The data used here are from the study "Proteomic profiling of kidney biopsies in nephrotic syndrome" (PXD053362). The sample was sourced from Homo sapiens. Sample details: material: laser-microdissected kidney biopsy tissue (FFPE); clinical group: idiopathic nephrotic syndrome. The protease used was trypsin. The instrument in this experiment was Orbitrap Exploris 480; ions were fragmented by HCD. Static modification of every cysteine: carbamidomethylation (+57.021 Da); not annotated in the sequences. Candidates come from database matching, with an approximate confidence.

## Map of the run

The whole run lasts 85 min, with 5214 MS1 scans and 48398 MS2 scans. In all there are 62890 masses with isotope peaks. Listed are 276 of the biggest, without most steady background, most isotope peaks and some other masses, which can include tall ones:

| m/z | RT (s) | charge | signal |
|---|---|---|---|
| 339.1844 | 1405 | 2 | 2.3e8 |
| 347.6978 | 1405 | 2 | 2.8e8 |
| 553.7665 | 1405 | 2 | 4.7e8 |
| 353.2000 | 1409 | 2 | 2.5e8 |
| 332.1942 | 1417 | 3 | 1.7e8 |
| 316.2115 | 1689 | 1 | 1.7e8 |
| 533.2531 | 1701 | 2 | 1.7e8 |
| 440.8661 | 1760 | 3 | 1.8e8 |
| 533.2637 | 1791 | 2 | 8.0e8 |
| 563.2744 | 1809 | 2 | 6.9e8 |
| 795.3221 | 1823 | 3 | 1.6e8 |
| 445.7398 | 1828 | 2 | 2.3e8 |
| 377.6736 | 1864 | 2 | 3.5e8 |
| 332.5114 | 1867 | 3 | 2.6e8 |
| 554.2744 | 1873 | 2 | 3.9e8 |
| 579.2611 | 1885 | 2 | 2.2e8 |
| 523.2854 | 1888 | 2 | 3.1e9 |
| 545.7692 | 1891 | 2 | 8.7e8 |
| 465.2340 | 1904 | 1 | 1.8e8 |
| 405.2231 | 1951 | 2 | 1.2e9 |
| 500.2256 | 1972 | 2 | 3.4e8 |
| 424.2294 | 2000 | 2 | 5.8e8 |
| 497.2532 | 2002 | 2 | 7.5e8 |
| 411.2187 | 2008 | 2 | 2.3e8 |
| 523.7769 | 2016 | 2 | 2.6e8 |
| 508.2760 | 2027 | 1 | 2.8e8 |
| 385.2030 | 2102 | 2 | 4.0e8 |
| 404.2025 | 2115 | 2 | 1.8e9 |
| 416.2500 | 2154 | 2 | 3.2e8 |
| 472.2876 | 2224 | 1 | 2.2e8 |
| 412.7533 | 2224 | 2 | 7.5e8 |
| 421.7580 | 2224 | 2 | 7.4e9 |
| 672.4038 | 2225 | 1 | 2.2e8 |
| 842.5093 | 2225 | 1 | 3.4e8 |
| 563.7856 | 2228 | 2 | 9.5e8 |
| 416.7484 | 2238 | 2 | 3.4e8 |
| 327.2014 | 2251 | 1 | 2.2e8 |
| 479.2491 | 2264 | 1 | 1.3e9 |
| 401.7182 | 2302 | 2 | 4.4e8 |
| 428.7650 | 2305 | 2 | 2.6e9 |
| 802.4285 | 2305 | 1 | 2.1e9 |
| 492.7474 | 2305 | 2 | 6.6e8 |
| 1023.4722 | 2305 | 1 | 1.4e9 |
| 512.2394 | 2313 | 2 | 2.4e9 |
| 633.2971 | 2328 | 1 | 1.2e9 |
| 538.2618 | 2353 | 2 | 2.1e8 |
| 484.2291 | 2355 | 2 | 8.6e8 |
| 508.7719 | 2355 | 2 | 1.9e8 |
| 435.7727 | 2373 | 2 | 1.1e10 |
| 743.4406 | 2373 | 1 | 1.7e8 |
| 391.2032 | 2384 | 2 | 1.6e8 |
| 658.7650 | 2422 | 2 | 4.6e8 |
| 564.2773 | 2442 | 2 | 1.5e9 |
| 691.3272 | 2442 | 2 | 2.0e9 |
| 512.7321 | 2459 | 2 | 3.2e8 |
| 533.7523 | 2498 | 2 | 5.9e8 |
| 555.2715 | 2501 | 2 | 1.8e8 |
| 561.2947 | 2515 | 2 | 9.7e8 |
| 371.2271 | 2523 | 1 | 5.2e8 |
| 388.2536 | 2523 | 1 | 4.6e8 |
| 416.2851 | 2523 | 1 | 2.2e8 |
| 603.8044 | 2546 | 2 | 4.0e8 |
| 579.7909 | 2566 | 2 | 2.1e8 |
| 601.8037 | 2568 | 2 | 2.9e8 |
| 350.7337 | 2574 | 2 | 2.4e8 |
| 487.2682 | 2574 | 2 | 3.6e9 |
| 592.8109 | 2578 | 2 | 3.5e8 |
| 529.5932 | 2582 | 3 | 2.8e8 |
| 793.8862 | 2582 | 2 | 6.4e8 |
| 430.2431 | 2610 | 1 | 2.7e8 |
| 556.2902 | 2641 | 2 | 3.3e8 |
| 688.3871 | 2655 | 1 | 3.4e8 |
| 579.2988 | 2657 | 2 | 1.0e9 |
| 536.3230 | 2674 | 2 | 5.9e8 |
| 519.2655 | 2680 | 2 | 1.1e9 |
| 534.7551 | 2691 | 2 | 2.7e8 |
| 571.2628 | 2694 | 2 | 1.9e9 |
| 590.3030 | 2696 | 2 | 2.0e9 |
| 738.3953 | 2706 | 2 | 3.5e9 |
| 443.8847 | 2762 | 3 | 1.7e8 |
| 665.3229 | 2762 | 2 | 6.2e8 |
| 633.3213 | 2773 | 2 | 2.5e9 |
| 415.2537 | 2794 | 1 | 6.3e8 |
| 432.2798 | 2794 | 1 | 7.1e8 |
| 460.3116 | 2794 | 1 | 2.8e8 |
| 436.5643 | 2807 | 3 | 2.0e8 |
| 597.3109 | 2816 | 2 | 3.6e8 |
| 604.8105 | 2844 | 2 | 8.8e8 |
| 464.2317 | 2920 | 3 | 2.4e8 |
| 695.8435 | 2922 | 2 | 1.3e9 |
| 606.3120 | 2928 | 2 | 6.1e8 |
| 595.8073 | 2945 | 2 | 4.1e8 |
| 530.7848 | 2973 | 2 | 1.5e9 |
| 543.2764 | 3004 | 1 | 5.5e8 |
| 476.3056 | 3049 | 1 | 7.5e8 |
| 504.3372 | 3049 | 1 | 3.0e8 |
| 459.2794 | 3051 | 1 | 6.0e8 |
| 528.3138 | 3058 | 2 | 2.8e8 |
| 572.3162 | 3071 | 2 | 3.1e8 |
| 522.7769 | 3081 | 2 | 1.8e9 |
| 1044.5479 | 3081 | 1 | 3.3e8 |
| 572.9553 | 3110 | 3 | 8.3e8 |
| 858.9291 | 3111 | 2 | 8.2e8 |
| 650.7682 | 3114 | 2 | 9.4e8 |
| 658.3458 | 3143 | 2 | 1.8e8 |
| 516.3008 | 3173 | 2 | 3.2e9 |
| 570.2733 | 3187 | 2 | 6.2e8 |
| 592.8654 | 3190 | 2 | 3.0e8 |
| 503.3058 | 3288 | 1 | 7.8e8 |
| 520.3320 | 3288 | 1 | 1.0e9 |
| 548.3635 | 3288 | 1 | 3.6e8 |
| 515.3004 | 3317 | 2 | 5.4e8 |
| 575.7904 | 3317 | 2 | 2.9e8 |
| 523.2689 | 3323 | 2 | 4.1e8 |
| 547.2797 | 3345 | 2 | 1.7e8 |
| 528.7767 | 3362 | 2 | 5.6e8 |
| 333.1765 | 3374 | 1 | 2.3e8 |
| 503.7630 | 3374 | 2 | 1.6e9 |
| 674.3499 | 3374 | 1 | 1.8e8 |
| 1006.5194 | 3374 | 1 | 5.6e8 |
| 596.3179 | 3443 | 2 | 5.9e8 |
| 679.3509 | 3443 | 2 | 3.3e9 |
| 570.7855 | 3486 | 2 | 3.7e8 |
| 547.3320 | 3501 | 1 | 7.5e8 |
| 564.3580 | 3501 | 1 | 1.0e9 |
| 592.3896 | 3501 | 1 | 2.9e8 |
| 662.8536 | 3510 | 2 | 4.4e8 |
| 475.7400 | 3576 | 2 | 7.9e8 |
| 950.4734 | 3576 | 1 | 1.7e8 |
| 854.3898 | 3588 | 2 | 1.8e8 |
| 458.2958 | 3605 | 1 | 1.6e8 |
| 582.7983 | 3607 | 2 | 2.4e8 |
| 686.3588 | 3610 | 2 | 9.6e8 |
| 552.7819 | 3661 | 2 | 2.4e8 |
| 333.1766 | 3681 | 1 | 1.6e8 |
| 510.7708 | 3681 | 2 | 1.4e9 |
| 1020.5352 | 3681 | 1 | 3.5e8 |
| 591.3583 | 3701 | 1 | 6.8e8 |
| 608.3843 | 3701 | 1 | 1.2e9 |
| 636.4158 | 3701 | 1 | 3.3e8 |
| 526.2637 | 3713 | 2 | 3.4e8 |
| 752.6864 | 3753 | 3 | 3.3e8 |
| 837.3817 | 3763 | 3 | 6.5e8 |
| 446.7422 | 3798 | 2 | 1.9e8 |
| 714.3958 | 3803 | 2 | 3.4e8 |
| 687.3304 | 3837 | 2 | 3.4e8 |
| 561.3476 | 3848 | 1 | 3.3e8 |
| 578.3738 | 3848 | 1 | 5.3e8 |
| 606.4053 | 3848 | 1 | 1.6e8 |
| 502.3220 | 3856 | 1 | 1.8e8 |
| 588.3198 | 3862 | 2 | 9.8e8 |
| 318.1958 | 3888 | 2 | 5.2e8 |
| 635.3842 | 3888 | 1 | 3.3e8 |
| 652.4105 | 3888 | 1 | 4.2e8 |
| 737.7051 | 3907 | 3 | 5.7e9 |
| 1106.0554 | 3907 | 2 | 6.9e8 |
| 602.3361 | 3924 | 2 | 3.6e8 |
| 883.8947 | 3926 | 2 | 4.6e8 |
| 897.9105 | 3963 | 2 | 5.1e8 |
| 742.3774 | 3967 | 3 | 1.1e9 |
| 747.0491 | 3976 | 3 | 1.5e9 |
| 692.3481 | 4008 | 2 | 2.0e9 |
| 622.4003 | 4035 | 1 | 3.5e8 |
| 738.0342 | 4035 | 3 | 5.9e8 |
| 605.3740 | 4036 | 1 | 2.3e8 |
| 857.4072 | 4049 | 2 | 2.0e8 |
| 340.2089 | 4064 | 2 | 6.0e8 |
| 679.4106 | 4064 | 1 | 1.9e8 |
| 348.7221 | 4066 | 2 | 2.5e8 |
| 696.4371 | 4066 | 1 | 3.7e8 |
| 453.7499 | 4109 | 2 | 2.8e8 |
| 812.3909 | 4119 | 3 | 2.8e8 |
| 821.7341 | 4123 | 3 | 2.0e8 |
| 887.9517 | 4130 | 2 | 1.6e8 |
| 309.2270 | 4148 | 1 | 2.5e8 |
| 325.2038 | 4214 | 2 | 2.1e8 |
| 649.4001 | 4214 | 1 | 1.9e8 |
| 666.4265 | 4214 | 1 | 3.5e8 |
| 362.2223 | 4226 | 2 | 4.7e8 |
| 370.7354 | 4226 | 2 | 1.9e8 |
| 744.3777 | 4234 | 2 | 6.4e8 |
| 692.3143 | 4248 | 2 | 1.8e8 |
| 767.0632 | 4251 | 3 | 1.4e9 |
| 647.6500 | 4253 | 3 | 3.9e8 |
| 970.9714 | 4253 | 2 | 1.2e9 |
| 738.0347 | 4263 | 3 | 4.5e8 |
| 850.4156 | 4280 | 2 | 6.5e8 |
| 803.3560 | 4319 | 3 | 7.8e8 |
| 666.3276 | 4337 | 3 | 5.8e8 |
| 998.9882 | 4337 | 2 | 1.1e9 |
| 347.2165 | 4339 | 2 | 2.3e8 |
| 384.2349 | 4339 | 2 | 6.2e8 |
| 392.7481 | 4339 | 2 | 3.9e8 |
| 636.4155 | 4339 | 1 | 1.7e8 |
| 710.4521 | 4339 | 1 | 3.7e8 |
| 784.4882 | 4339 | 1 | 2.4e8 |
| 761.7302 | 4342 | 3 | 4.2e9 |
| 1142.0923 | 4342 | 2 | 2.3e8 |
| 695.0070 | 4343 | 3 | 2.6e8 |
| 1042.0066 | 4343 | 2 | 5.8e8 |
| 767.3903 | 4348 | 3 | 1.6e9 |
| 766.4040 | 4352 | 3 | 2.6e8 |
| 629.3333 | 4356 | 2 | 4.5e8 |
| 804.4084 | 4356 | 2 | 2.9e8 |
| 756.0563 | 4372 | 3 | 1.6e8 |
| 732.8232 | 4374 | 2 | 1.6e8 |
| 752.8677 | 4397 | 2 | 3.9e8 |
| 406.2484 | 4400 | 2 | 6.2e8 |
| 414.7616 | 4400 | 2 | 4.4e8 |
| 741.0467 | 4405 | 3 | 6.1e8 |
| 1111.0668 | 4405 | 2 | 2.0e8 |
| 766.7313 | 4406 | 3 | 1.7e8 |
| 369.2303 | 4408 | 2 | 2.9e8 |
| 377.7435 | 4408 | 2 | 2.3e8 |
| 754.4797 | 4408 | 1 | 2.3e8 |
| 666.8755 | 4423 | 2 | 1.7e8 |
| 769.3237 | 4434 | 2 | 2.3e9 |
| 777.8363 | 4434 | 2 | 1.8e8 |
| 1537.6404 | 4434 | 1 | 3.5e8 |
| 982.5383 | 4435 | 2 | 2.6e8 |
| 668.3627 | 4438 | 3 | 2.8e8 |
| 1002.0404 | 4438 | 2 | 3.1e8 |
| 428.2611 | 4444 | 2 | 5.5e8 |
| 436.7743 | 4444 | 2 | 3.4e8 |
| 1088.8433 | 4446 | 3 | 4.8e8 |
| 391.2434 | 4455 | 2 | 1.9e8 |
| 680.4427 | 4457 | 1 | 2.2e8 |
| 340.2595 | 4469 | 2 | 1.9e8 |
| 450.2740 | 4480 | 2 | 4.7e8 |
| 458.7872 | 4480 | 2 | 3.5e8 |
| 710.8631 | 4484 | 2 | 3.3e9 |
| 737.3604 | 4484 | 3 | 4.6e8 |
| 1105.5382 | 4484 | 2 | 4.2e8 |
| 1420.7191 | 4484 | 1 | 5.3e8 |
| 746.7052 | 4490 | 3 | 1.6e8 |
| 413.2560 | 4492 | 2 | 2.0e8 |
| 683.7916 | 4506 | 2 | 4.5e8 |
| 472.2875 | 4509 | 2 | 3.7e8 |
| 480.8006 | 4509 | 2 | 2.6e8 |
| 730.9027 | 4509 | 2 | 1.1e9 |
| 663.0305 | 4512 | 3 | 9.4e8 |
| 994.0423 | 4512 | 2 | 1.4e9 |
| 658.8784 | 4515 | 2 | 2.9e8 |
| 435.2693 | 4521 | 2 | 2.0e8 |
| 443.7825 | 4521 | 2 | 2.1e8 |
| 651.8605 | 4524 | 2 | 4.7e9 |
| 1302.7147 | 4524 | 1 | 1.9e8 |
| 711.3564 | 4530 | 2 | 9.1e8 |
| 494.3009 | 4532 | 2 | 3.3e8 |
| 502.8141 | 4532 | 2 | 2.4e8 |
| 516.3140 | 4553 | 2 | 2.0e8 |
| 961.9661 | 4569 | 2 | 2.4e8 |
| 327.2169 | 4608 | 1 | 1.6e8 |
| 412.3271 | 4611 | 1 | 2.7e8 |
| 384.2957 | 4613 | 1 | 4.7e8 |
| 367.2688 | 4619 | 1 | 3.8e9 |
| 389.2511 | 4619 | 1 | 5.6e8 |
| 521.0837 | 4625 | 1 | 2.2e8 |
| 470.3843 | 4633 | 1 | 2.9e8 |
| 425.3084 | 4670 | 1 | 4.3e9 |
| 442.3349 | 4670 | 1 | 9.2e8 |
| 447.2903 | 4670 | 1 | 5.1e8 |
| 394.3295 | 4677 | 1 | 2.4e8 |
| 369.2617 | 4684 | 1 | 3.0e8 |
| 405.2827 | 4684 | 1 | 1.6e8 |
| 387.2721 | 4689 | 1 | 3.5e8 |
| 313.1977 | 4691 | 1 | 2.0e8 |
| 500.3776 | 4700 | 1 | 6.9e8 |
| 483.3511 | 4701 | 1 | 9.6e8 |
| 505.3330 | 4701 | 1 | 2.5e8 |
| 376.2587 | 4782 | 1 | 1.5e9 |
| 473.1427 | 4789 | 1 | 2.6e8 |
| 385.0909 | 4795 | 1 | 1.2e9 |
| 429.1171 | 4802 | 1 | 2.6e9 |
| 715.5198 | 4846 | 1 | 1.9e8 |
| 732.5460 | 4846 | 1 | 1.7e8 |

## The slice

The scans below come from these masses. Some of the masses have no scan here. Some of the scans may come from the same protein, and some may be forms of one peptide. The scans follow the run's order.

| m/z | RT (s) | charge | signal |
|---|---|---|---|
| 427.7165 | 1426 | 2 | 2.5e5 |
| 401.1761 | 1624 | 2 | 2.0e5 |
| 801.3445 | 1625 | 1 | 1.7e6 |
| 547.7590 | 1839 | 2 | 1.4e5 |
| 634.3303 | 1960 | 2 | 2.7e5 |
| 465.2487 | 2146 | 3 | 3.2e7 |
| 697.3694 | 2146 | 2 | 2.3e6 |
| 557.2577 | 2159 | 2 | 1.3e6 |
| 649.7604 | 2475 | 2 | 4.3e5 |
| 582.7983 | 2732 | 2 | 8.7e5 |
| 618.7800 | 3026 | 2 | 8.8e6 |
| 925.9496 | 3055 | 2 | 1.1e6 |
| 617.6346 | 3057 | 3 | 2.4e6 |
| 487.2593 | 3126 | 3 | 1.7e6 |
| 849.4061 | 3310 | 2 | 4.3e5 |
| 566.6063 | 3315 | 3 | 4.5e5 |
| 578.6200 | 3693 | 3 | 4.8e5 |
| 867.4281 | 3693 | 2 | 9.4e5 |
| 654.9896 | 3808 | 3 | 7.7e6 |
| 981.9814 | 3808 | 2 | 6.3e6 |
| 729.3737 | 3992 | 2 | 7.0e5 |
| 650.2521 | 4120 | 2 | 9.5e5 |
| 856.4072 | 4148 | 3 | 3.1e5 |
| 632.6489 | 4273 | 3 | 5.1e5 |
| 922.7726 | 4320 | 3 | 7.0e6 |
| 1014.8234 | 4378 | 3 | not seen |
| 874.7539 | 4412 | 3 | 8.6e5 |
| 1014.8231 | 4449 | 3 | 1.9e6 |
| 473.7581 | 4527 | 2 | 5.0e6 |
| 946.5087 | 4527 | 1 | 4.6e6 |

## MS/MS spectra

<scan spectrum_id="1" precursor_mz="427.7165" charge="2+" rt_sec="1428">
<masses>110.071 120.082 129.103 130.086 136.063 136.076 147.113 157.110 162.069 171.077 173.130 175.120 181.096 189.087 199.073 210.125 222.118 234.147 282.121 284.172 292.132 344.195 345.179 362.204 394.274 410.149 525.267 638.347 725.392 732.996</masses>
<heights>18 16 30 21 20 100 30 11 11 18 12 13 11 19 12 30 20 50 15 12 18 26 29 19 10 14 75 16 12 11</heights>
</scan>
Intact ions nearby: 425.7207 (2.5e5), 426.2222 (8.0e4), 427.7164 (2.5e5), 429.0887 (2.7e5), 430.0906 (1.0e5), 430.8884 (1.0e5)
Peak labels:
147.113: y1
234.147: y2
362.204: y3
525.267: y4
638.347: y5
725.392: y6
129.103: y1-H2O
130.086: y1-NH3
344.195: y3-H2O
345.179: y3-NH3
199.073: b2-H2O
189.087: a2
292.132: internal-YQ
136.076: immonium Y
Peptide call: ESLYQSK
Estimated confidence: almost certain
From: Keratin, type II cytoskeletal 1 (KRT1, P04264) (or a close relative), a common contaminant

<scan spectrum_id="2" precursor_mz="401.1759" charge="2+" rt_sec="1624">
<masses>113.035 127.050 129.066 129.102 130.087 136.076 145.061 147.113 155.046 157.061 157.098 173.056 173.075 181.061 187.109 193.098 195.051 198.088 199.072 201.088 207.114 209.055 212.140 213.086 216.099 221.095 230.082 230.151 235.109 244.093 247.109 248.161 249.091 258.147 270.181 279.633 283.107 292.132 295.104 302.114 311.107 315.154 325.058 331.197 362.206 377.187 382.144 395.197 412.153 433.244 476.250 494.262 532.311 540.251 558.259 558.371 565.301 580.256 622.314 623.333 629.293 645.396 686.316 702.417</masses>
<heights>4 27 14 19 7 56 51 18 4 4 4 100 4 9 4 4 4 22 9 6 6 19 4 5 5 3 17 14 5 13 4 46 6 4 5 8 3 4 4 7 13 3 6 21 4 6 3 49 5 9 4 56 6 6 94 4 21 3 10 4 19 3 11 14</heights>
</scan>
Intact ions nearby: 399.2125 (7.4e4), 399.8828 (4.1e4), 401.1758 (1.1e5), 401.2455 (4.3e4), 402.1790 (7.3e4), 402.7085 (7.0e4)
Peak labels:
147.113: y1
248.161: y2
395.197: y3
558.259: y4
279.633: y4(2+)
629.293: y5
315.154: y5(2+)
686.316: y6
173.056: b2
244.093: b3
129.102: y1-H2O
130.087: y1-NH3
230.151: y2-H2O
331.197: y3-CH4SO
377.187: y3-H2O
494.262: y4-CH4SO
540.251: y4-H2O
565.301: y5-CH4SO
155.046: b2-H2O
145.061: a2
216.099: a3
129.066: internal-GA
207.114: internal-AY-CO
221.095: internal-M[Oxidation]T-CO
235.109: internal-AY
249.091: internal-M[Oxidation]T
292.132: internal-GAY
311.107: internal-YM[Oxidation]
382.144: internal-AYM[Oxidation]
412.153: internal-YM[Oxidation]T
136.076: immonium Y
Peptide call: DGAYM[Oxidation]TK
Estimated confidence: almost certain
From: Keratin, type II cytoskeletal 1 (KRT1, P04264) (or a close relative), a common contaminant

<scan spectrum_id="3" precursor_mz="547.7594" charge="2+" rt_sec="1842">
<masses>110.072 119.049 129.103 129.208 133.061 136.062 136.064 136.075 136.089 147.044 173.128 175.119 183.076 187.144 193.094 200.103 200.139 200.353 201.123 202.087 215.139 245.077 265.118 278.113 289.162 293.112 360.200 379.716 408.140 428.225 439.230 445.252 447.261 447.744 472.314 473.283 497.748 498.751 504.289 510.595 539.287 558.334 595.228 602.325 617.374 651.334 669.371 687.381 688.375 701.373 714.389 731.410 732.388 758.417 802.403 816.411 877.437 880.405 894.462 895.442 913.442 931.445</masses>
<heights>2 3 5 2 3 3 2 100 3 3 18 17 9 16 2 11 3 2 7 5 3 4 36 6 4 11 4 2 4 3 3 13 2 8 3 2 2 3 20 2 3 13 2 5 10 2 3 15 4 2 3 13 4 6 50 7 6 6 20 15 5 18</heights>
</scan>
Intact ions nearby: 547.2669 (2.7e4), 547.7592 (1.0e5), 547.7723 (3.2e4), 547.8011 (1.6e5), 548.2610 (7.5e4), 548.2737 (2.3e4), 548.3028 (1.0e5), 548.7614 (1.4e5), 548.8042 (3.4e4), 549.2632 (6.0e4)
Peak labels:
175.119: y1
445.252: y3
558.334: y4
687.381: y5
802.403: y6
931.445: y7
293.112: b2
408.140: b3
428.225: y3-NH3
669.371: y5-H2O
913.442: y7-H2O
265.118: a2
245.077: internal-ED
136.075: immonium Y
Peptide call: YEDEINK[Formyl]R
Estimated confidence: highly likely
From: Keratin, type II cytoskeletal 1 (KRT1, P04264) (or a close relative), a common contaminant

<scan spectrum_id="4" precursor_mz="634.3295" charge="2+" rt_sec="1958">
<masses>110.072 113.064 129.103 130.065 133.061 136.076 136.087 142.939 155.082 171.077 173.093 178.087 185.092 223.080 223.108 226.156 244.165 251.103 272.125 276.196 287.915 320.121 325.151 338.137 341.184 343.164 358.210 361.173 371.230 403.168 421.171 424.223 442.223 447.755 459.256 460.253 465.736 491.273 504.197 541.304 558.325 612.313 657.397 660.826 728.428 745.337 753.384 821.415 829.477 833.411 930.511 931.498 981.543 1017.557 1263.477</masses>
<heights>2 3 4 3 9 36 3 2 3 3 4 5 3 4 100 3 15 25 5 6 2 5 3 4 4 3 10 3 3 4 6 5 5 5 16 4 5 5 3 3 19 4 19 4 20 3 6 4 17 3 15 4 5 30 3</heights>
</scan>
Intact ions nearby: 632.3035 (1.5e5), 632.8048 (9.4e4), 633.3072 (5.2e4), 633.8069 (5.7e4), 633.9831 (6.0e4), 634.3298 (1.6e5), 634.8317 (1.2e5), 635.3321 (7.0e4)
Peak labels:
244.165: y2
358.210: y3
459.256: y4
558.325: y5
657.397: y6
728.428: y7
829.477: y8
930.511: y9
1017.557: y10
251.103: b2
338.137: b3
129.103: y1-H2O
226.156: y2-H2O
341.184: y3-NH3
442.223: y4-NH3
541.304: y5-NH3
320.121: b3-H2O
421.171: b4-H2O
223.108: a2
155.082: internal-TA-H2O
173.093: internal-TA
361.173: internal-STTA
371.230: internal-TAVV
136.076: immonium Y
Peptide call: SYSTTAVVTNPK
Estimated confidence: almost certain
From: Transthyretin (TTR, P02766)

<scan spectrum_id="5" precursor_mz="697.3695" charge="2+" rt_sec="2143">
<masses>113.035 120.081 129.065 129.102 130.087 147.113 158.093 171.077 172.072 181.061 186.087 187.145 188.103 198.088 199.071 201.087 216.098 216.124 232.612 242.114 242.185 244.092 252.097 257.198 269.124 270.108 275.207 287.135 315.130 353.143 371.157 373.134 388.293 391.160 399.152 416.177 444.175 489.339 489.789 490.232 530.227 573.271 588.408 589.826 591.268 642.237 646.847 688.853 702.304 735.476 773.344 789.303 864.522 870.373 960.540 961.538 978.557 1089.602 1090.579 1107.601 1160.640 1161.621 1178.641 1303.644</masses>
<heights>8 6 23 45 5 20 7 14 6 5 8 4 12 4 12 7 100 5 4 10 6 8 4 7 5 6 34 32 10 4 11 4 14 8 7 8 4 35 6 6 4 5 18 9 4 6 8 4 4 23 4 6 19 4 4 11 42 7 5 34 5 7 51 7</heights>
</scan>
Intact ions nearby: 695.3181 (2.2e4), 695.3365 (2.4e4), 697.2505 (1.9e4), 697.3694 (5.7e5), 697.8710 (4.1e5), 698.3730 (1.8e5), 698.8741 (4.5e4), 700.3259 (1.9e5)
Peak labels:
147.113: y1
275.207: y2
388.293: y3
489.339: y4
588.408: y5
735.476: y6
864.522: y7
978.557: y8
489.789: y8(2+)
1107.601: y9
1178.641: y10
589.826: y10(2+)
646.847: y11(2+)
216.098: b2
287.135: b3
416.177: b4
129.102: y1-H2O
130.087: y1-NH3
257.198: y2-H2O
961.538: y8-NH3
1089.602: y9-H2O
1090.579: y9-NH3
1160.640: y10-H2O
1161.621: y10-NH3
198.088: b2-H2O
199.071: b2-NH3
269.124: b3-H2O
270.108: b3-NH3
399.152: b4-NH3
642.237: b6-NH3
789.303: b7-NH3
188.103: a2
688.853: precursor-NH3(2+)
158.093: internal-NA-CO
186.087: internal-NA
201.087: internal-AE
242.185: internal-IK
244.092: internal-EN
315.130: internal-NAE
373.134: internal-ENE
391.160: internal-NEF
444.175: internal-AENE
490.232: internal-NEFV
120.081: immonium F
Peptide call: TNAENEFVTIKK
Estimated confidence: almost certain
From: Keratin, type II cytoskeletal 1 (KRT1, P04264) (or a close relative), a common contaminant

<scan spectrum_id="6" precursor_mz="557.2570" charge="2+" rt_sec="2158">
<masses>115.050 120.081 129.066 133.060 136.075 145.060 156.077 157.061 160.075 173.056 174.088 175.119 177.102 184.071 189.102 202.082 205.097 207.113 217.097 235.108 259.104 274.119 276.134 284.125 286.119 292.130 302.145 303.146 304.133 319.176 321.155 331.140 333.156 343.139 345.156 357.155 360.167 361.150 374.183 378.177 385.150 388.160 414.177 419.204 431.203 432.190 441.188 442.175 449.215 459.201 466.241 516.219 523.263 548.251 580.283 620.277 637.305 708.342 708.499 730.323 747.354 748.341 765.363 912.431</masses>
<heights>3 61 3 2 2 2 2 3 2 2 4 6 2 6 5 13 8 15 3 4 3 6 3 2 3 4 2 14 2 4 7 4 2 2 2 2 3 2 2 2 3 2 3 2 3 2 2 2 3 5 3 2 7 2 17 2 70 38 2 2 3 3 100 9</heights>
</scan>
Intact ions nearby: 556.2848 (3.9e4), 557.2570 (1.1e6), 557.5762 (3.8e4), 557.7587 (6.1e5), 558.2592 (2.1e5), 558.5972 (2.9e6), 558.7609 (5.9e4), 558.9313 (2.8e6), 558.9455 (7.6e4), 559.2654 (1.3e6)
Peak labels:
175.119: y1
466.241: y4
523.263: y5
580.283: y6
637.305: y7
708.342: y8
765.363: y9
912.431: y10
115.050: b2
202.082: b3
302.145: y3-NH3
449.215: y4-NH3
620.277: y7-NH3
747.354: y9-H2O
748.341: y9-NH3
374.183: y9-H2O(2+)
184.071: b3-H2O
331.140: b4-H2O
388.160: b5-H2O
459.201: b6-H2O
516.219: b7-H2O
174.088: a3
548.251: precursor-H2O(2+)
129.066: internal-GA
145.060: internal-GS
177.102: internal-FG-CO
205.097: internal-FG
207.113: internal-SF-CO
217.097: internal-SF-H2O
235.108: internal-SF
274.119: internal-GSF-H2O
276.134: internal-FGA
292.130: internal-GSF
333.156: internal-FGAG
120.081: immonium F
Peptide call: GGSFGAGGGFGSR
Estimated confidence: almost certain
From: Keratin, type II cytoskeletal 1 (KRT1, P04264) (or a close relative), a common contaminant

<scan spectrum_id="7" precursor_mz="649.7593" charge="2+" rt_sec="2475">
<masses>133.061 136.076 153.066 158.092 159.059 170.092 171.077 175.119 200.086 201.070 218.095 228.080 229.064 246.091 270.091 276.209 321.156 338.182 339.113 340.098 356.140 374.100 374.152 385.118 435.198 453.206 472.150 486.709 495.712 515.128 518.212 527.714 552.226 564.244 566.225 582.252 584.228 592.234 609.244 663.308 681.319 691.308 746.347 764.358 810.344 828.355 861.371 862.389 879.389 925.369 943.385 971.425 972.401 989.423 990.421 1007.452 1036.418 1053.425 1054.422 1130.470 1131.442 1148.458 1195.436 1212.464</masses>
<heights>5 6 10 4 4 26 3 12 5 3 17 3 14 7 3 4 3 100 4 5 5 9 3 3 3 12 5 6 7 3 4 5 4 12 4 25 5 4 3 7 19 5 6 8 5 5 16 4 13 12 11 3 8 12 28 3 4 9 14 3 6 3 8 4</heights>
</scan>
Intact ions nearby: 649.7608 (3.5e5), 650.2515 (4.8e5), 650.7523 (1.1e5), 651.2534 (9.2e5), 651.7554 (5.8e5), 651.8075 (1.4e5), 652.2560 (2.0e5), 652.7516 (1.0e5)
Peak labels:
175.119: y1
338.182: y2
453.206: y3
582.252: y4
681.319: y5
828.355: y6
925.369: y7
1053.425: y8
246.091: b2
374.152: b3
158.092: y1-NH3
321.156: y2-NH3
435.198: y3-H2O
564.244: y4-H2O
663.308: y5-H2O
764.358: y6-CH4SO
810.344: y6-H2O
861.371: y7-CH4SO
518.212: y8-H2O(2+)
584.228: y9-NH3(2+)
228.080: b2-H2O
229.064: b2-NH3
356.140: b3-H2O
218.095: a2
136.076: immonium Y
Peptide call: NMQD[Dehydrated]M[Oxidation]VEDYR
Estimated confidence: about even
Runners-up: NMQDM[Oxidation]VE[Dehydrated]DYR, less likely; NMQDM[Oxidation]VED[Dehydrated]YR, less likely
From: Keratin, type II cytoskeletal 1 (KRT1, P04264) (or a close relative), a common contaminant

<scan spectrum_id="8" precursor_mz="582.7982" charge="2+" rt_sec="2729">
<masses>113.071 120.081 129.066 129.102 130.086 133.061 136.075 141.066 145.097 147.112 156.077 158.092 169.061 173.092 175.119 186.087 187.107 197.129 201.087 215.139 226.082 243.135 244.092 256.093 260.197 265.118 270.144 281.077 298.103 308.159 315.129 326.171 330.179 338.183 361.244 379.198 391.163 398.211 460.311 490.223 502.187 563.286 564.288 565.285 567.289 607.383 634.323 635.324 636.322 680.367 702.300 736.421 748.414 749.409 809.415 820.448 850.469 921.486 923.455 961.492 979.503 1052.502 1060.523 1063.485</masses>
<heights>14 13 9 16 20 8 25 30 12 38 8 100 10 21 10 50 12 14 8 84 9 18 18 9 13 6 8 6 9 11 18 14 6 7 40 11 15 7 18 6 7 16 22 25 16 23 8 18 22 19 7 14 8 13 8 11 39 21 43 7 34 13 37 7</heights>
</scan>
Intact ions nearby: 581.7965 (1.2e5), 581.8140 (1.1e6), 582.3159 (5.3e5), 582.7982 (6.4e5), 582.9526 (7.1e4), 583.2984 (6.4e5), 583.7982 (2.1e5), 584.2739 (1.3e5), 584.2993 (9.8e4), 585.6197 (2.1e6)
Peak labels:
147.112: y1
260.197: y2
361.244: y3
460.311: y4
607.383: y5
736.421: y6
850.469: y7
979.503: y8
186.087: b2
315.129: b3
129.102: y1-H2O
130.086: y1-NH3
961.492: y8-H2O
169.061: b2-NH3
298.103: b3-NH3
158.092: a2
391.163: internal-NEF
120.081: immonium F
Peptide call: NAENEFVTIK
Estimated confidence: almost certain
From: Keratin, type II cytoskeletal 1 (KRT1, P04264) (or a close relative), a common contaminant

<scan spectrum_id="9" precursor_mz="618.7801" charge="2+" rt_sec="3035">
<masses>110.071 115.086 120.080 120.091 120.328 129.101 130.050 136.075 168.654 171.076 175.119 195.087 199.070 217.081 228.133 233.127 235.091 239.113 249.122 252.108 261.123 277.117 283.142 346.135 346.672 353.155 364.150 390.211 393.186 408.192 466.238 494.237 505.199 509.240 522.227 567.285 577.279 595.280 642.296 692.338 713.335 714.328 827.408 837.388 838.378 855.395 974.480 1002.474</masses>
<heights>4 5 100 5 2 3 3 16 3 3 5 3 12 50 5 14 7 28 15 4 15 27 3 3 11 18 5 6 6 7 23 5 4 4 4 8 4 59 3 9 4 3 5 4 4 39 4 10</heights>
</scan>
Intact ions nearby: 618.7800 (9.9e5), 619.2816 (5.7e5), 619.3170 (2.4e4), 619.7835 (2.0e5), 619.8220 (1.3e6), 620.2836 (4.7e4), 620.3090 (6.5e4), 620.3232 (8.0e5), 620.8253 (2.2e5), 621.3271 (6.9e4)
Peak labels:
235.091: y2
239.113: b2
353.155: b3
466.238: b4
595.280: b5
692.338: b6
346.672: b6(2+)
855.395: b7
217.081: y2-H2O
364.150: y3-H2O
837.388: b7-H2O
567.285: a5
228.133: internal-NL
233.127: internal-PY-CO
249.122: internal-FE-CO
252.108: internal-HN
261.123: internal-PY
277.117: internal-FE
408.192: internal-PYF
494.237: internal-HNLE
110.071: immonium H
120.080: immonium F
136.075: immonium Y
Peptide call: THNLEPYFES
Estimated confidence: almost certain
From: Keratin, type II cytoskeletal 1 (KRT1, P04264) (or a close relative), a common contaminant

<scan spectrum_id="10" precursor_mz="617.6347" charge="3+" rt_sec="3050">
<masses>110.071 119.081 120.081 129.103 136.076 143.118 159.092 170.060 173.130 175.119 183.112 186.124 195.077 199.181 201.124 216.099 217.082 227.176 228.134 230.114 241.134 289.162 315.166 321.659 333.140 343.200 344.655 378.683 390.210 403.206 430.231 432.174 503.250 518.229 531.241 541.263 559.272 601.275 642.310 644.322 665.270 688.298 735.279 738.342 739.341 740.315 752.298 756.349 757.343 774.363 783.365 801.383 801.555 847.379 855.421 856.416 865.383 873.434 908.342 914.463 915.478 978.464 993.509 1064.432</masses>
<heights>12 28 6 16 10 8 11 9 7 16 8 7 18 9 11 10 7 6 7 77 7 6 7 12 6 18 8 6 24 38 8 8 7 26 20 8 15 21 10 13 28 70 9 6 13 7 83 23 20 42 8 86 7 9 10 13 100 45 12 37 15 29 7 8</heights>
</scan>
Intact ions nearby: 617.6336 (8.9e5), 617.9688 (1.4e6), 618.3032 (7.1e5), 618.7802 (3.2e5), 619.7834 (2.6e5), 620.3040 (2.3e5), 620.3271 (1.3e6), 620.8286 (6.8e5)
Peak labels:
175.119: y1
289.162: y2
403.206: y3
518.229: y4
665.270: y5
333.140: y5(2+)
752.298: y6
865.383: y7
978.464: y8
230.114: b2
343.200: b3
430.231: b4
559.272: b5
774.363: b7
873.434: b8
688.298: y6-CH4SO
735.279: y6-NH3
801.383: y7-CH4SO
847.379: y7-H2O
541.263: b5-H2O
642.310: b6-H2O
756.349: b7-H2O
757.343: b7-NH3
855.421: b8-H2O
856.416: b8-NH3
173.130: internal-IS-CO
183.112: internal-IS-H2O
199.181: internal-IL-CO
201.124: internal-IS
216.099: internal-TN
217.082: internal-SE
227.176: internal-IL
315.166: internal-TNV
432.174: internal-SETN
Peptide call: TQISETNVILSM[Oxidation]DNNR
Estimated confidence: almost certain
From: Keratin, type II cytoskeletal 1 (KRT1, P04264) (or a close relative), a common contaminant

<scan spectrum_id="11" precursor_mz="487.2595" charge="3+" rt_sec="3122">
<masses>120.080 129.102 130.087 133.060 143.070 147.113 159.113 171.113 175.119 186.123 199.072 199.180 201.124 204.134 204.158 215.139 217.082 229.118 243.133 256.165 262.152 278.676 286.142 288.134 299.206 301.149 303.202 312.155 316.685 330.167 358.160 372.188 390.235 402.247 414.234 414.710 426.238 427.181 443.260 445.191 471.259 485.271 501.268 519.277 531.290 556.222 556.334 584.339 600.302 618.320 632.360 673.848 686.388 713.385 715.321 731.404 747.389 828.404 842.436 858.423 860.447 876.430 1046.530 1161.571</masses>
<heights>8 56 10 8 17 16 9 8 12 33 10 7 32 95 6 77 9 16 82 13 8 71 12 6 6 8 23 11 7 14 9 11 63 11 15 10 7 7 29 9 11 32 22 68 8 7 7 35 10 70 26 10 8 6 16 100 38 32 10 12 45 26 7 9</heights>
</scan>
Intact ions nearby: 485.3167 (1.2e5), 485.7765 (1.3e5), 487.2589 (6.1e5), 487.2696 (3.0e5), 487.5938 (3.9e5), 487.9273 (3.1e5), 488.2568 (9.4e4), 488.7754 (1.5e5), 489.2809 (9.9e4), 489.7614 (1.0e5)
Peak labels:
147.113: y1
204.134: y2
303.202: y3
390.235: y4
519.277: y5
632.360: y6
316.685: y6(2+)
747.389: y7
876.430: y8
1046.530: y10
1161.571: y11
673.848: y13(2+)
171.113: b2
299.206: b3
414.234: b4
485.271: b5
584.339: b6
713.385: b7
828.404: b8
414.710: b8(2+)
129.102: y1-H2O
130.087: y1-NH3
186.123: y2-H2O
501.268: y5-H2O
858.423: y8-H2O
286.142: internal-DAV
301.149: internal-GKD
312.155: internal-LES-H2O
330.167: internal-LES
358.160: internal-EDL
372.188: internal-GKDA
445.191: internal-DLES
Peptide call: LGKDAVEDLESVGK
Estimated confidence: almost certain
From: Dermcidin (DCD, P81605), a common contaminant

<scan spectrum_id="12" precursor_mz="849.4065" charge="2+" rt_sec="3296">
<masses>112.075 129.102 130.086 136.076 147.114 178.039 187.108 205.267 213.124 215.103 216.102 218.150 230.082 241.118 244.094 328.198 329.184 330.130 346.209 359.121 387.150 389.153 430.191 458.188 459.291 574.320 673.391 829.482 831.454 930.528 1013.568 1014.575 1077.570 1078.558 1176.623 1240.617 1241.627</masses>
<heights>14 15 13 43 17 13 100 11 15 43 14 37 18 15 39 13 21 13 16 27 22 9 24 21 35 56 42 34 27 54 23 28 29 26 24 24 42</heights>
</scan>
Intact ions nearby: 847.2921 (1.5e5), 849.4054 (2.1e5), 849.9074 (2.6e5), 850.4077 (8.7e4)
Peak labels:
147.114: y1
218.150: y2
346.209: y3
459.291: y4
574.320: y5
673.391: y6
829.482: y7
930.528: y8
1077.570: y9
1240.617: y10
215.103: b2
330.130: b3
387.150: b4
458.188: b5
129.102: y1-H2O
130.086: y1-NH3
328.198: y3-H2O
329.184: y3-NH3
1013.568: y9-CH4SO
1176.623: y10-CH4SO
187.108: a2
430.191: a5
244.094: internal-DGA
136.076: immonium Y
1014.575: y9-CH4SO+i
Peptide call: DVDGAYM[Oxidation]TK[Formyl]VDLQAK
Estimated confidence: highly likely
From: Keratin, type II cytoskeletal 1 (KRT1, P04264) (or a close relative), a common contaminant

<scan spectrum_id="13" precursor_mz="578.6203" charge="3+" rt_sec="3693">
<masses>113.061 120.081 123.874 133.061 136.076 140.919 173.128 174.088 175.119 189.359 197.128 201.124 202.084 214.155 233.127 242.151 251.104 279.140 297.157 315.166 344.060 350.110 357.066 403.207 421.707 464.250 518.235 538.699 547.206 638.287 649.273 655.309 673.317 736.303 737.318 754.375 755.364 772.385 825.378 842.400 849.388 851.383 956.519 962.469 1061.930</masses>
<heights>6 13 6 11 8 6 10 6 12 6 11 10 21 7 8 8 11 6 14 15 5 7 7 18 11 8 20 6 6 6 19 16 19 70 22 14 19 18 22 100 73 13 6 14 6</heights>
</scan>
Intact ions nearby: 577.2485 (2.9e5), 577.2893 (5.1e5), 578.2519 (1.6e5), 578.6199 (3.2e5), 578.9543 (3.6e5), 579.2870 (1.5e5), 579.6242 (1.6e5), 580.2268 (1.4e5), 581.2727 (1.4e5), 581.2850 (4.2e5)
Compared with scan 10, the neutral mass is about 117.04 Da lighter. Shared peaks include that scan's y1, y3 and y4.
Peak labels:
175.119: y1
403.207: y3
518.235: y4
649.273: y5
736.303: y6
849.388: y7
962.469: y8
242.151: b2
673.317: b6
772.385: b7
251.104: y4-NH3(2+)
655.309: b6-H2O
754.375: b7-H2O
755.364: b7-NH3
214.155: a2
173.128: internal-IS-CO
201.124: internal-IS
297.157: internal-TNV-H2O
315.166: internal-TNV
Peptide call: QISETNVILSMDNNR
Estimated confidence: almost certain
From: Keratin, type II cytoskeletal 1 (KRT1, P04264) (or a close relative), a common contaminant

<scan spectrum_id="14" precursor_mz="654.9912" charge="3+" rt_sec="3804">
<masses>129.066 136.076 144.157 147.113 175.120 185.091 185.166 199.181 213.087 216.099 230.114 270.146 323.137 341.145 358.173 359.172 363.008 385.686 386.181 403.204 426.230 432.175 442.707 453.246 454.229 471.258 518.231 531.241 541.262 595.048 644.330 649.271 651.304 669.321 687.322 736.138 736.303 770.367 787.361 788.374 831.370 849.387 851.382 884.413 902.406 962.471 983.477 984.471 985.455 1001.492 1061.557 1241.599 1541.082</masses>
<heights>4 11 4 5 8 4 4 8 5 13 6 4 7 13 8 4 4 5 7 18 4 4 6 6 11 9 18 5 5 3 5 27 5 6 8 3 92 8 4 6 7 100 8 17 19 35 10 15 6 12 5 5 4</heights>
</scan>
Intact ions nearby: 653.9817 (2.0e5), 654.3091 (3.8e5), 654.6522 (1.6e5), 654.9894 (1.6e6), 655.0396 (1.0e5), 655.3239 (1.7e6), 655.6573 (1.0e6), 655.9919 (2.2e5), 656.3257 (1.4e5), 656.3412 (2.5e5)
Relative to scan 13, this peptide measures about 229.11 Da heavier. The peaks in common include scan 13's y1, y3, y4, y5, y6, y7 and y8. Shifted by that mass: scan 13's b2 to 471.258 (b4 here), b7 to 1001.492 (b9 here).
Peak labels:
175.120: y1
403.204: y3
518.231: y4
649.271: y5
736.303: y6
849.387: y7
962.471: y8
1061.557: y9
230.114: b2
358.173: b3
471.258: b4
687.322: b6
788.374: b7
902.406: b8
1001.492: b9
386.181: y3-NH3
831.370: y7-H2O
213.087: b2-NH3
341.145: b3-NH3
453.246: b4-H2O
454.229: b4-NH3
541.262: b5-NH3
669.321: b6-H2O
770.367: b7-H2O
884.413: b8-H2O
983.477: b9-H2O
984.471: b9-NH3
216.099: internal-TN
432.175: internal-SETN
Peptide call: QTQISETNVILSMDNNR
Estimated confidence: almost certain
From: Keratin, type II cytoskeletal 1 (KRT1, P04264) (or a close relative), a common contaminant

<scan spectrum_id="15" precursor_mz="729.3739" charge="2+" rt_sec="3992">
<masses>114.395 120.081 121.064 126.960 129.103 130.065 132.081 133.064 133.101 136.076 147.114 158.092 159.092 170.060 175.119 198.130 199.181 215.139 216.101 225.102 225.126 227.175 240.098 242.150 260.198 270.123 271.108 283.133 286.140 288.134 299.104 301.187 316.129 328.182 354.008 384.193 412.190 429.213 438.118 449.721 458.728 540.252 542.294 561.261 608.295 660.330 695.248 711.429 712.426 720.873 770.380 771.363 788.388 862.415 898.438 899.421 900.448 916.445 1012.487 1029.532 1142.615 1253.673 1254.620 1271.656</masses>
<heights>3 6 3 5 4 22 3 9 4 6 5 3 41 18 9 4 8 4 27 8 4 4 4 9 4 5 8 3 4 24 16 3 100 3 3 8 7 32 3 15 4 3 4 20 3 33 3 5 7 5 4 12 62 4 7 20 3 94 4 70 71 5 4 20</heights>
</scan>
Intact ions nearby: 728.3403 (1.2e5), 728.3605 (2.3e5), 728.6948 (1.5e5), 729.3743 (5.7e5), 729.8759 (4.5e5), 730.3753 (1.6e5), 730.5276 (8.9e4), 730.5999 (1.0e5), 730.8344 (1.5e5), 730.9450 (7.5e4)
Peak labels:
175.119: y1
561.261: y5
660.330: y6
788.388: y7
916.445: y8
458.728: y8(2+)
1029.532: y9
1142.615: y10
1271.656: y11
316.129: b2
429.213: b3
542.294: b4
158.092: y1-NH3
770.380: y7-H2O
771.363: y7-NH3
898.438: y8-H2O
899.421: y8-NH3
449.721: y8-H2O(2+)
1254.620: y11-NH3
288.134: a2
199.181: internal-LL-CO
227.175: internal-LL
242.150: internal-LQ
159.092: immonium W
Peptide call: WELLQQVD[Dehydrated]TSTR
Estimated confidence: less likely
Runners-up: WELLQQVDT[Dehydrated]STR, less likely; WELLQQVDTST[Dehydrated]R, less likely; WELLQQVDTS[Dehydrated]TR, less likely
From: Keratin, type II cytoskeletal 1 (KRT1, P04264) (or a close relative), a common contaminant

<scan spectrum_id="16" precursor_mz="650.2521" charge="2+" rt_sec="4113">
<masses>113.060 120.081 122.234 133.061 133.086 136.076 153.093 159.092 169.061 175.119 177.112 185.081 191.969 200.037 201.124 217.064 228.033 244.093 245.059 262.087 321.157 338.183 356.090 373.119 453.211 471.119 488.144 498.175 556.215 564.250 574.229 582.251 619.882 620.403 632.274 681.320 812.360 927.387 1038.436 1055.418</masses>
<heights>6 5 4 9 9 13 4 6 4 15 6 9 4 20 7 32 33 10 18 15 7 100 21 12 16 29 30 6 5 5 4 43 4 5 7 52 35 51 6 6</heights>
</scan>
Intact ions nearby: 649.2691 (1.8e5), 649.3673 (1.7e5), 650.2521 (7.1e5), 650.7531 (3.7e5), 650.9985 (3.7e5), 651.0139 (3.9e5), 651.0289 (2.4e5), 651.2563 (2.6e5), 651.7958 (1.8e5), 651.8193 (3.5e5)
Peak labels:
175.119: y1
338.183: y2
453.211: y3
582.251: y4
681.320: y5
812.360: y6
927.387: y7
245.059: b2
373.119: b3
488.144: b4
321.157: y2-NH3
228.033: b2-NH3
356.090: b3-NH3
471.119: b4-NH3
217.064: a2
244.093: internal-QD
136.076: immonium Y
Peptide call: N[Ammonia-loss]M[Oxidation]QDMVEDYR
Estimated confidence: about even
Runners-up: NM[Oxidation]Q[Ammonia-loss]DMVEDYR, less likely
From: Keratin, type II cytoskeletal 1 (KRT1, P04264) (or a close relative), a common contaminant, if the peptide is right

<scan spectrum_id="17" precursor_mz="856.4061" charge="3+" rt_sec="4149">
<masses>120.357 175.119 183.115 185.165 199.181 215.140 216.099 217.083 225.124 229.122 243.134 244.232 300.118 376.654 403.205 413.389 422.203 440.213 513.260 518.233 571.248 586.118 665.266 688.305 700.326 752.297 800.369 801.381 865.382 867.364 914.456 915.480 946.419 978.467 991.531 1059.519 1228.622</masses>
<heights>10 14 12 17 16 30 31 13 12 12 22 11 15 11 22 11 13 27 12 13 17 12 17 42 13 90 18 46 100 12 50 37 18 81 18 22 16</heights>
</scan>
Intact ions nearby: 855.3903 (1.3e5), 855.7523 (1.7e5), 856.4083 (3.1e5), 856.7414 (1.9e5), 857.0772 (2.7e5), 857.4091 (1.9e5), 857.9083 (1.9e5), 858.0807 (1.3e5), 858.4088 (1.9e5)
Relative to scan 10, the neutral mass is about 716.31 Da heavier. Shared peaks include scan 10's y1, y3, y4, y5, y6, y7 and y8. Shifted by that mass: that scan's b2 to 946.419 (b8 here), b3 to 1059.519 (b9 here).
Peak labels:
175.119: y1
403.205: y3
518.233: y4
665.266: y5
752.297: y6
376.654: y6(2+)
865.382: y7
978.467: y8
243.134: b2
946.419: b8
1059.519: b9
688.305: y6-CH4SO
801.381: y7-CH4SO
1228.622: y11-CH4SO
225.124: b2-H2O
440.213: b4-H2O
571.248: b5-H2O
800.369: b7-H2O
215.140: a2
216.099: internal-SQ
217.083: internal-SE
Peptide call: ELSQMQTQISETNVILSM[Oxidation]DNNR
Estimated confidence: highly likely
From: Keratin, type II cytoskeletal 1 (KRT1, P04264) (or a close relative), a common contaminant

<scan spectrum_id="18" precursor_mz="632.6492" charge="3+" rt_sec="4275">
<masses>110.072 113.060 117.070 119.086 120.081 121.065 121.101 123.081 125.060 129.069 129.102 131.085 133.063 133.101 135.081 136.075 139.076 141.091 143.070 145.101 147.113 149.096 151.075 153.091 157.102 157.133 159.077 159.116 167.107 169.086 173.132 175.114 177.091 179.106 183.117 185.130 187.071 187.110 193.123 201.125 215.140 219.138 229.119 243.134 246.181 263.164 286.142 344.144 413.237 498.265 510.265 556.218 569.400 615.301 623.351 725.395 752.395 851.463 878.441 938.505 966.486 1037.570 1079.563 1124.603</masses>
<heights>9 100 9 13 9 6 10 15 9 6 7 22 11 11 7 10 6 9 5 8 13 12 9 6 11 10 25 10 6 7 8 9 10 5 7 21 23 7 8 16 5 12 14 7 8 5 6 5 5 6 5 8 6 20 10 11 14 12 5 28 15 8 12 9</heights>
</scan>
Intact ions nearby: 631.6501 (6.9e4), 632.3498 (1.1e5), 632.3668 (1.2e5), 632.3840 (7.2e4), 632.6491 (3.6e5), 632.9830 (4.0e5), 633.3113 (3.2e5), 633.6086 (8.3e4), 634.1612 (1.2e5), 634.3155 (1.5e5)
Peak labels:
147.113: y1
246.181: y2
498.265: y4
725.395: y7
938.505: y9
1037.570: y10
1124.603: y11
187.071: b2
286.142: b3
129.102: y1-H2O
159.077: a2
110.072: immonium H
Peptide call: DAVEDLESVGK[Formyl]GAVHDVK
Estimated confidence: highly likely
From: Dermcidin (DCD, P81605), a common contaminant

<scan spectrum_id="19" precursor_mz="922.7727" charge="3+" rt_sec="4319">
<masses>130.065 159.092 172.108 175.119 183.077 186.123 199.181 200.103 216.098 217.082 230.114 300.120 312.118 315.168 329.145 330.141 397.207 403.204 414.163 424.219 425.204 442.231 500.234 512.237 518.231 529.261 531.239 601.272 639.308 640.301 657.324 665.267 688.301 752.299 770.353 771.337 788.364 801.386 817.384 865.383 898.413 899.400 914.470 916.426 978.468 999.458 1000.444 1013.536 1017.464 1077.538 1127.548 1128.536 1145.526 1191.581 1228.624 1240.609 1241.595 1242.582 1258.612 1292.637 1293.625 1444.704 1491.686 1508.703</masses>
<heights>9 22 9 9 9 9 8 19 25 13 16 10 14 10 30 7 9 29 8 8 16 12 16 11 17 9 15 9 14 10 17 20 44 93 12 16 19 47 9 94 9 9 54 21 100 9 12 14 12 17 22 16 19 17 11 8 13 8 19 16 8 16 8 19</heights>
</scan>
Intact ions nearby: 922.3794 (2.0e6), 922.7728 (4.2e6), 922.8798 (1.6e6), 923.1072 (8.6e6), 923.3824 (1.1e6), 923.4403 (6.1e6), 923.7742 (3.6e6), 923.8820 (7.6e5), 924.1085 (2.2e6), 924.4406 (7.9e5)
Compared with scan 17, the neutral mass is about 199.10 Da heavier. The peaks in common include scan 17's y1, y3, y4, y5, y6, y7 and y8. Moved by the same mass: that scan's b2 to 442.231 (b4 here), b8 to 1145.526 (b10 here), b9 to 1258.612 (b11 here).
Peak labels:
175.119: y1
403.204: y3
518.231: y4
665.267: y5
752.299: y6
865.383: y7
978.468: y8
1077.538: y9
1191.581: y10
1292.637: y11
1508.703: y13
200.103: b2
329.145: b3
442.231: b4
529.261: b5
657.324: b6
788.364: b7
916.426: b8
1017.464: b9
1145.526: b10
1258.612: b11
601.272: y5-CH4SO
688.301: y6-CH4SO
801.386: y7-CH4SO
914.470: y8-CH4SO
1013.536: y9-CH4SO
1228.624: y11-CH4SO
1444.704: y13-CH4SO
1491.686: y13-NH3
183.077: b2-NH3
312.118: b3-NH3
424.219: b4-H2O
425.204: b4-NH3
512.237: b5-NH3
639.308: b6-H2O
640.301: b6-NH3
770.353: b7-H2O
771.337: b7-NH3
898.413: b8-H2O
899.400: b8-NH3
999.458: b9-H2O
1000.444: b9-NH3
1240.609: b11-H2O
1241.595: b11-NH3
172.108: a2
216.098: internal-SQ
217.082: internal-SE
230.114: internal-QT
315.168: internal-TNV
Peptide call: QAELSQMQTQISETNVILSM[Oxidation]DNNR
Estimated confidence: almost certain
From: Keratin, type II cytoskeletal 1 (KRT1, P04264) (or a close relative), a common contaminant

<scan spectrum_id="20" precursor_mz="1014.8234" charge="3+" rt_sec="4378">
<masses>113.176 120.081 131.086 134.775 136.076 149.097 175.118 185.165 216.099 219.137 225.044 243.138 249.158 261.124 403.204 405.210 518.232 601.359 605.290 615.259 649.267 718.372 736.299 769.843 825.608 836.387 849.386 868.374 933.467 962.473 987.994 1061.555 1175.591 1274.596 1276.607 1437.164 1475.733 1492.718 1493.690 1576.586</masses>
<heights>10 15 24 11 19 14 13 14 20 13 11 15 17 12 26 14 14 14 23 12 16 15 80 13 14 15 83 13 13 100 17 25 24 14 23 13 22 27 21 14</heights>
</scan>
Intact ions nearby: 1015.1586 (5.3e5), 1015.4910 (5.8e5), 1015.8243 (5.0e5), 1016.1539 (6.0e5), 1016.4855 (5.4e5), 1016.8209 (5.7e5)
Relative to scan 19, this peptide measures about 276.15 Da heavier. The peaks in common include scan 19's y1, y3 and y4. Moved by the same mass: that scan's b3 to 605.290 (b5 here), b4 to 718.372 (b6 here), b6 to 933.467 (b8 here).
Peak labels:
175.118: y1
403.204: y3
518.232: y4
649.267: y5
736.299: y6
849.386: y7
962.473: y8
1061.555: y9
1175.591: y10
1276.607: y11
1492.718: y13
405.210: b3
605.290: b5
718.372: b6
933.467: b8
249.158: a2
216.099: internal-SQ
136.076: immonium Y
Peptide call: LYQAELSQM[Oxidation]QTQISETNVILSMDNNR
Estimated confidence: almost certain
From: Keratin, type II cytoskeletal 1 (KRT1, P04264) (or a close relative), a common contaminant

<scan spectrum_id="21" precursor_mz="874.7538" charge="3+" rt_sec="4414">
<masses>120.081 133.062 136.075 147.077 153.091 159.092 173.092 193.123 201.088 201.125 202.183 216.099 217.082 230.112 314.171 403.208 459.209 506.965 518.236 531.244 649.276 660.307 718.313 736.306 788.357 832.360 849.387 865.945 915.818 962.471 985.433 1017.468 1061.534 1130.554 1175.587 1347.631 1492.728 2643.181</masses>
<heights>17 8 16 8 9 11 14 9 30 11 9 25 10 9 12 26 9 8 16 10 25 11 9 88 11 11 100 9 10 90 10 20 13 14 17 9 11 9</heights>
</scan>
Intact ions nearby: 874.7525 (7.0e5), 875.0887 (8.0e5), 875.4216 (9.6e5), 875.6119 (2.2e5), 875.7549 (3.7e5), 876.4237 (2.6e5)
Against scan 14, the neutral mass is about 659.29 Da heavier. Recurring here: scan 14's y3, y4, y5, y6, y7, y8 and y9. Moved by the same mass: scan 14's b3 to 1017.468 (b9 here), b4 to 1130.554 (b10 here).
Peak labels:
403.208: y3
518.236: y4
649.276: y5
736.306: y6
849.387: y7
962.471: y8
1061.534: y9
1175.587: y10
1492.728: y13
201.088: b2
314.171: b3
660.307: b6
788.357: b7
1017.468: b9
1130.554: b10
832.360: y7-NH3
173.092: a2
201.125: internal-LS
216.099: internal-SQ
217.082: internal-SE
230.112: internal-QT
Peptide call: AELSQMQTQISETNVILSMDNNR
Estimated confidence: almost certain
From: Keratin, type II cytoskeletal 1 (KRT1, P04264) (or a close relative), a common contaminant

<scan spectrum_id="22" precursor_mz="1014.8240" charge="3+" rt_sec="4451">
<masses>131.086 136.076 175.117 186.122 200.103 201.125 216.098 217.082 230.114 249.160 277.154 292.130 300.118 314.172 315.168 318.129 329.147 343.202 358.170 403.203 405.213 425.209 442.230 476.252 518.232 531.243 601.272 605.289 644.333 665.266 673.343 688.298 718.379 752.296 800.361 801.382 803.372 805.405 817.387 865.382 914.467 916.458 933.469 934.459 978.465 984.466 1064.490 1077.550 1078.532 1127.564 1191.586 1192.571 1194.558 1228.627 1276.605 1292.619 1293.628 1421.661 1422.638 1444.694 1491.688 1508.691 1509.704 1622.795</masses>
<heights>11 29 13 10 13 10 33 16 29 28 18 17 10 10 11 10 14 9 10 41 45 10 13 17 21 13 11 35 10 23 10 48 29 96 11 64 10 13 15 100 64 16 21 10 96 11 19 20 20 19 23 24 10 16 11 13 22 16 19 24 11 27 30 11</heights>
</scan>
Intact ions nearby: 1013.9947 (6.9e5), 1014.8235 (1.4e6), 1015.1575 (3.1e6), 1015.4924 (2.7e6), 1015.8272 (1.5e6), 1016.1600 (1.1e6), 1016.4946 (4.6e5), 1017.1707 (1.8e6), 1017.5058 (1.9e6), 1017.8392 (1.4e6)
Same precursor as scan 20. A modification may sit on another residue here, which would move the fragments between the two sites. Recurring here: scan 20's b3, b5, b6, b8, y1, y3 and y4.
Peak labels:
175.117: y1
403.203: y3
518.232: y4
665.266: y5
752.296: y6
865.382: y7
978.465: y8
1077.550: y9
1191.586: y10
1292.619: y11
1508.691: y13
277.154: b2
405.213: b3
476.252: b4
605.289: b5
718.379: b6
805.405: b7
933.469: b8
1064.490: b9
1192.571: b10
1293.628: b11
1421.661: b12
688.298: y6-CH4SO
801.382: y7-CH4SO
914.467: y8-CH4SO
1228.627: y11-CH4SO
1444.694: y13-CH4SO
1491.688: y13-NH3
916.458: b8-NH3
1276.605: b11-NH3
249.160: a2
200.103: internal-QA
201.125: internal-LS
216.098: internal-SQ
217.082: internal-SE
230.114: internal-QT
292.130: internal-YQ
300.118: internal-SET-H2O
314.172: internal-AEL
315.168: internal-TNV
318.129: internal-SET
329.147: internal-QAE
358.170: internal-QTQ
442.230: internal-QAEL
136.076: immonium Y
1509.704: y13+i
Peptide call: LYQAELSQMQTQISETNVILSM[Oxidation]DNNR
Estimated confidence: almost certain
From: Keratin, type II cytoskeletal 1 (KRT1, P04264) (or a close relative), a common contaminant

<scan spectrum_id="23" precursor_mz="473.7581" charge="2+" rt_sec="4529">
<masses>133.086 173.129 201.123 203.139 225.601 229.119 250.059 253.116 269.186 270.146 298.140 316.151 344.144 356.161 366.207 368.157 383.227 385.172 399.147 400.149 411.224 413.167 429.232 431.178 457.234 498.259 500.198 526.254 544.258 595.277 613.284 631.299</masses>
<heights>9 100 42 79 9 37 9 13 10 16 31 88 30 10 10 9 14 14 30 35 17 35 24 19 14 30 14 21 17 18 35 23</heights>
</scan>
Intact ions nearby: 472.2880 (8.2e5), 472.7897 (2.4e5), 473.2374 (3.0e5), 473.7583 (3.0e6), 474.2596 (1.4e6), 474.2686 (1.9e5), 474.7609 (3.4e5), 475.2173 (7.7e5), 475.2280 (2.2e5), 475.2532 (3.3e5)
Peak labels:
203.139: y2
201.123: b2
316.151: b3
429.232: b4
544.258: b5
631.299: b6
298.140: b3-H2O
411.224: b4-H2O
526.254: b5-H2O
613.284: b6-H2O
173.129: a2
229.119: internal-LD
344.144: internal-DLD
431.178: internal-DLDS
Peptide call: SLDLDSIIA
Estimated confidence: almost certain
From: Keratin, type II cytoskeletal 1 (KRT1, P04264) (or a close relative), a common contaminant

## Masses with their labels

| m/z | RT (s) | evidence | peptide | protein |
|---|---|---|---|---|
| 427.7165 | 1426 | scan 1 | ESLYQSK | KRT1 (or a close relative), a contaminant |
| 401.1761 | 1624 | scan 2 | DGAYM[Oxidation]TK | KRT1 (or a close relative), a contaminant |
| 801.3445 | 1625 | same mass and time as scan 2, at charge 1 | DGAYM[Oxidation]TK | KRT1 (or a close relative), a contaminant |
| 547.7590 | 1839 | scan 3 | YEDEINK[Formyl]R | KRT1 (or a close relative), a contaminant |
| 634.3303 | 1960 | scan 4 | SYSTTAVVTNPK | TTR |
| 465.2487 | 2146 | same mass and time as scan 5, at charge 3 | TNAENEFVTIKK | KRT1 (or a close relative), a contaminant |
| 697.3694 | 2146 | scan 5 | TNAENEFVTIKK | KRT1 (or a close relative), a contaminant |
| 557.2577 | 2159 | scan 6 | GGSFGAGGGFGSR | KRT1 (or a close relative), a contaminant |
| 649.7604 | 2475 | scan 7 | NMQD[Dehydrated]M[Oxidation]VEDYR (site uncertain) | KRT1 (or a close relative), a contaminant |
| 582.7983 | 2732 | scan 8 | NAENEFVTIK | KRT1 (or a close relative), a contaminant |
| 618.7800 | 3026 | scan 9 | THNLEPYFES | KRT1 (or a close relative), a contaminant |
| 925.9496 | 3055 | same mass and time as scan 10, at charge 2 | TQISETNVILSM[Oxidation]DNNR | KRT1 (or a close relative), a contaminant |
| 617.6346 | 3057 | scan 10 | TQISETNVILSM[Oxidation]DNNR | KRT1 (or a close relative), a contaminant |
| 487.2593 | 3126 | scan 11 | LGKDAVEDLESVGK | DCD, a contaminant |
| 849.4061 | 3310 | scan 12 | DVDGAYM[Oxidation]TK[Formyl]VDLQAK | KRT1 (or a close relative), a contaminant |
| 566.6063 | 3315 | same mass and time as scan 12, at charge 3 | DVDGAYM[Oxidation]TK[Formyl]VDLQAK | KRT1 (or a close relative), a contaminant |
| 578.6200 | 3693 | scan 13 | QISETNVILSMDNNR | KRT1 (or a close relative), a contaminant |
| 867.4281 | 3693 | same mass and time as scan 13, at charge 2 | QISETNVILSMDNNR | KRT1 (or a close relative), a contaminant |
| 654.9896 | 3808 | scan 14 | QTQISETNVILSMDNNR | KRT1 (or a close relative), a contaminant |
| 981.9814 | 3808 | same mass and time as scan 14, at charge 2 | QTQISETNVILSMDNNR | KRT1 (or a close relative), a contaminant |
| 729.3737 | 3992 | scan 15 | WELLQQVD[Dehydrated]TSTR (site uncertain) | KRT1 (or a close relative), a contaminant |
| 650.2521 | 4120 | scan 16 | N[Ammonia-loss]M[Oxidation]QDMVEDYR (only a guess) | KRT1 (or a close relative), a contaminant, if the peptide is right |
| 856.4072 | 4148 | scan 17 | ELSQMQTQISETNVILSM[Oxidation]DNNR | KRT1 (or a close relative), a contaminant |
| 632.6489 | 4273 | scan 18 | DAVEDLESVGK[Formyl]GAVHDVK | DCD, a contaminant |
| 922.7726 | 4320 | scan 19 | QAELSQMQTQISETNVILSM[Oxidation]DNNR | KRT1 (or a close relative), a contaminant |
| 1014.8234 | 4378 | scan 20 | LYQAELSQM[Oxidation]QTQISETNVILSMDNNR | KRT1 (or a close relative), a contaminant |
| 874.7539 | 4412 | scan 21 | AELSQMQTQISETNVILSMDNNR | KRT1 (or a close relative), a contaminant |
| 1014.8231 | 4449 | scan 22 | LYQAELSQMQTQISETNVILSM[Oxidation]DNNR | KRT1 (or a close relative), a contaminant |
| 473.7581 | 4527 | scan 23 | SLDLDSIIA | KRT1 (or a close relative), a contaminant |
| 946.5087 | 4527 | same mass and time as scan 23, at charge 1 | SLDLDSIIA | KRT1 (or a close relative), a contaminant |

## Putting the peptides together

- Scans 1, 2, 3, 5, 6, 7, 8, 9, 10, 12, 13, 14, 15, 17, 19, 20, 21, 22 and 23: 18 peptides of Keratin, type II cytoskeletal 1 (KRT1, P04264), a common contaminant. These scans cover residues 53-65, 212-233, 258-267, 270-304, 318-352 and 370-376 of its 644 residues. 2 of the peptides could also come from a close relative. Scan 16 may belong here too.
- Scans 11 and 18: 2 peptides of Dermcidin (DCD, P81605), a common contaminant. These scans cover residues 83-103 of its 110 residues.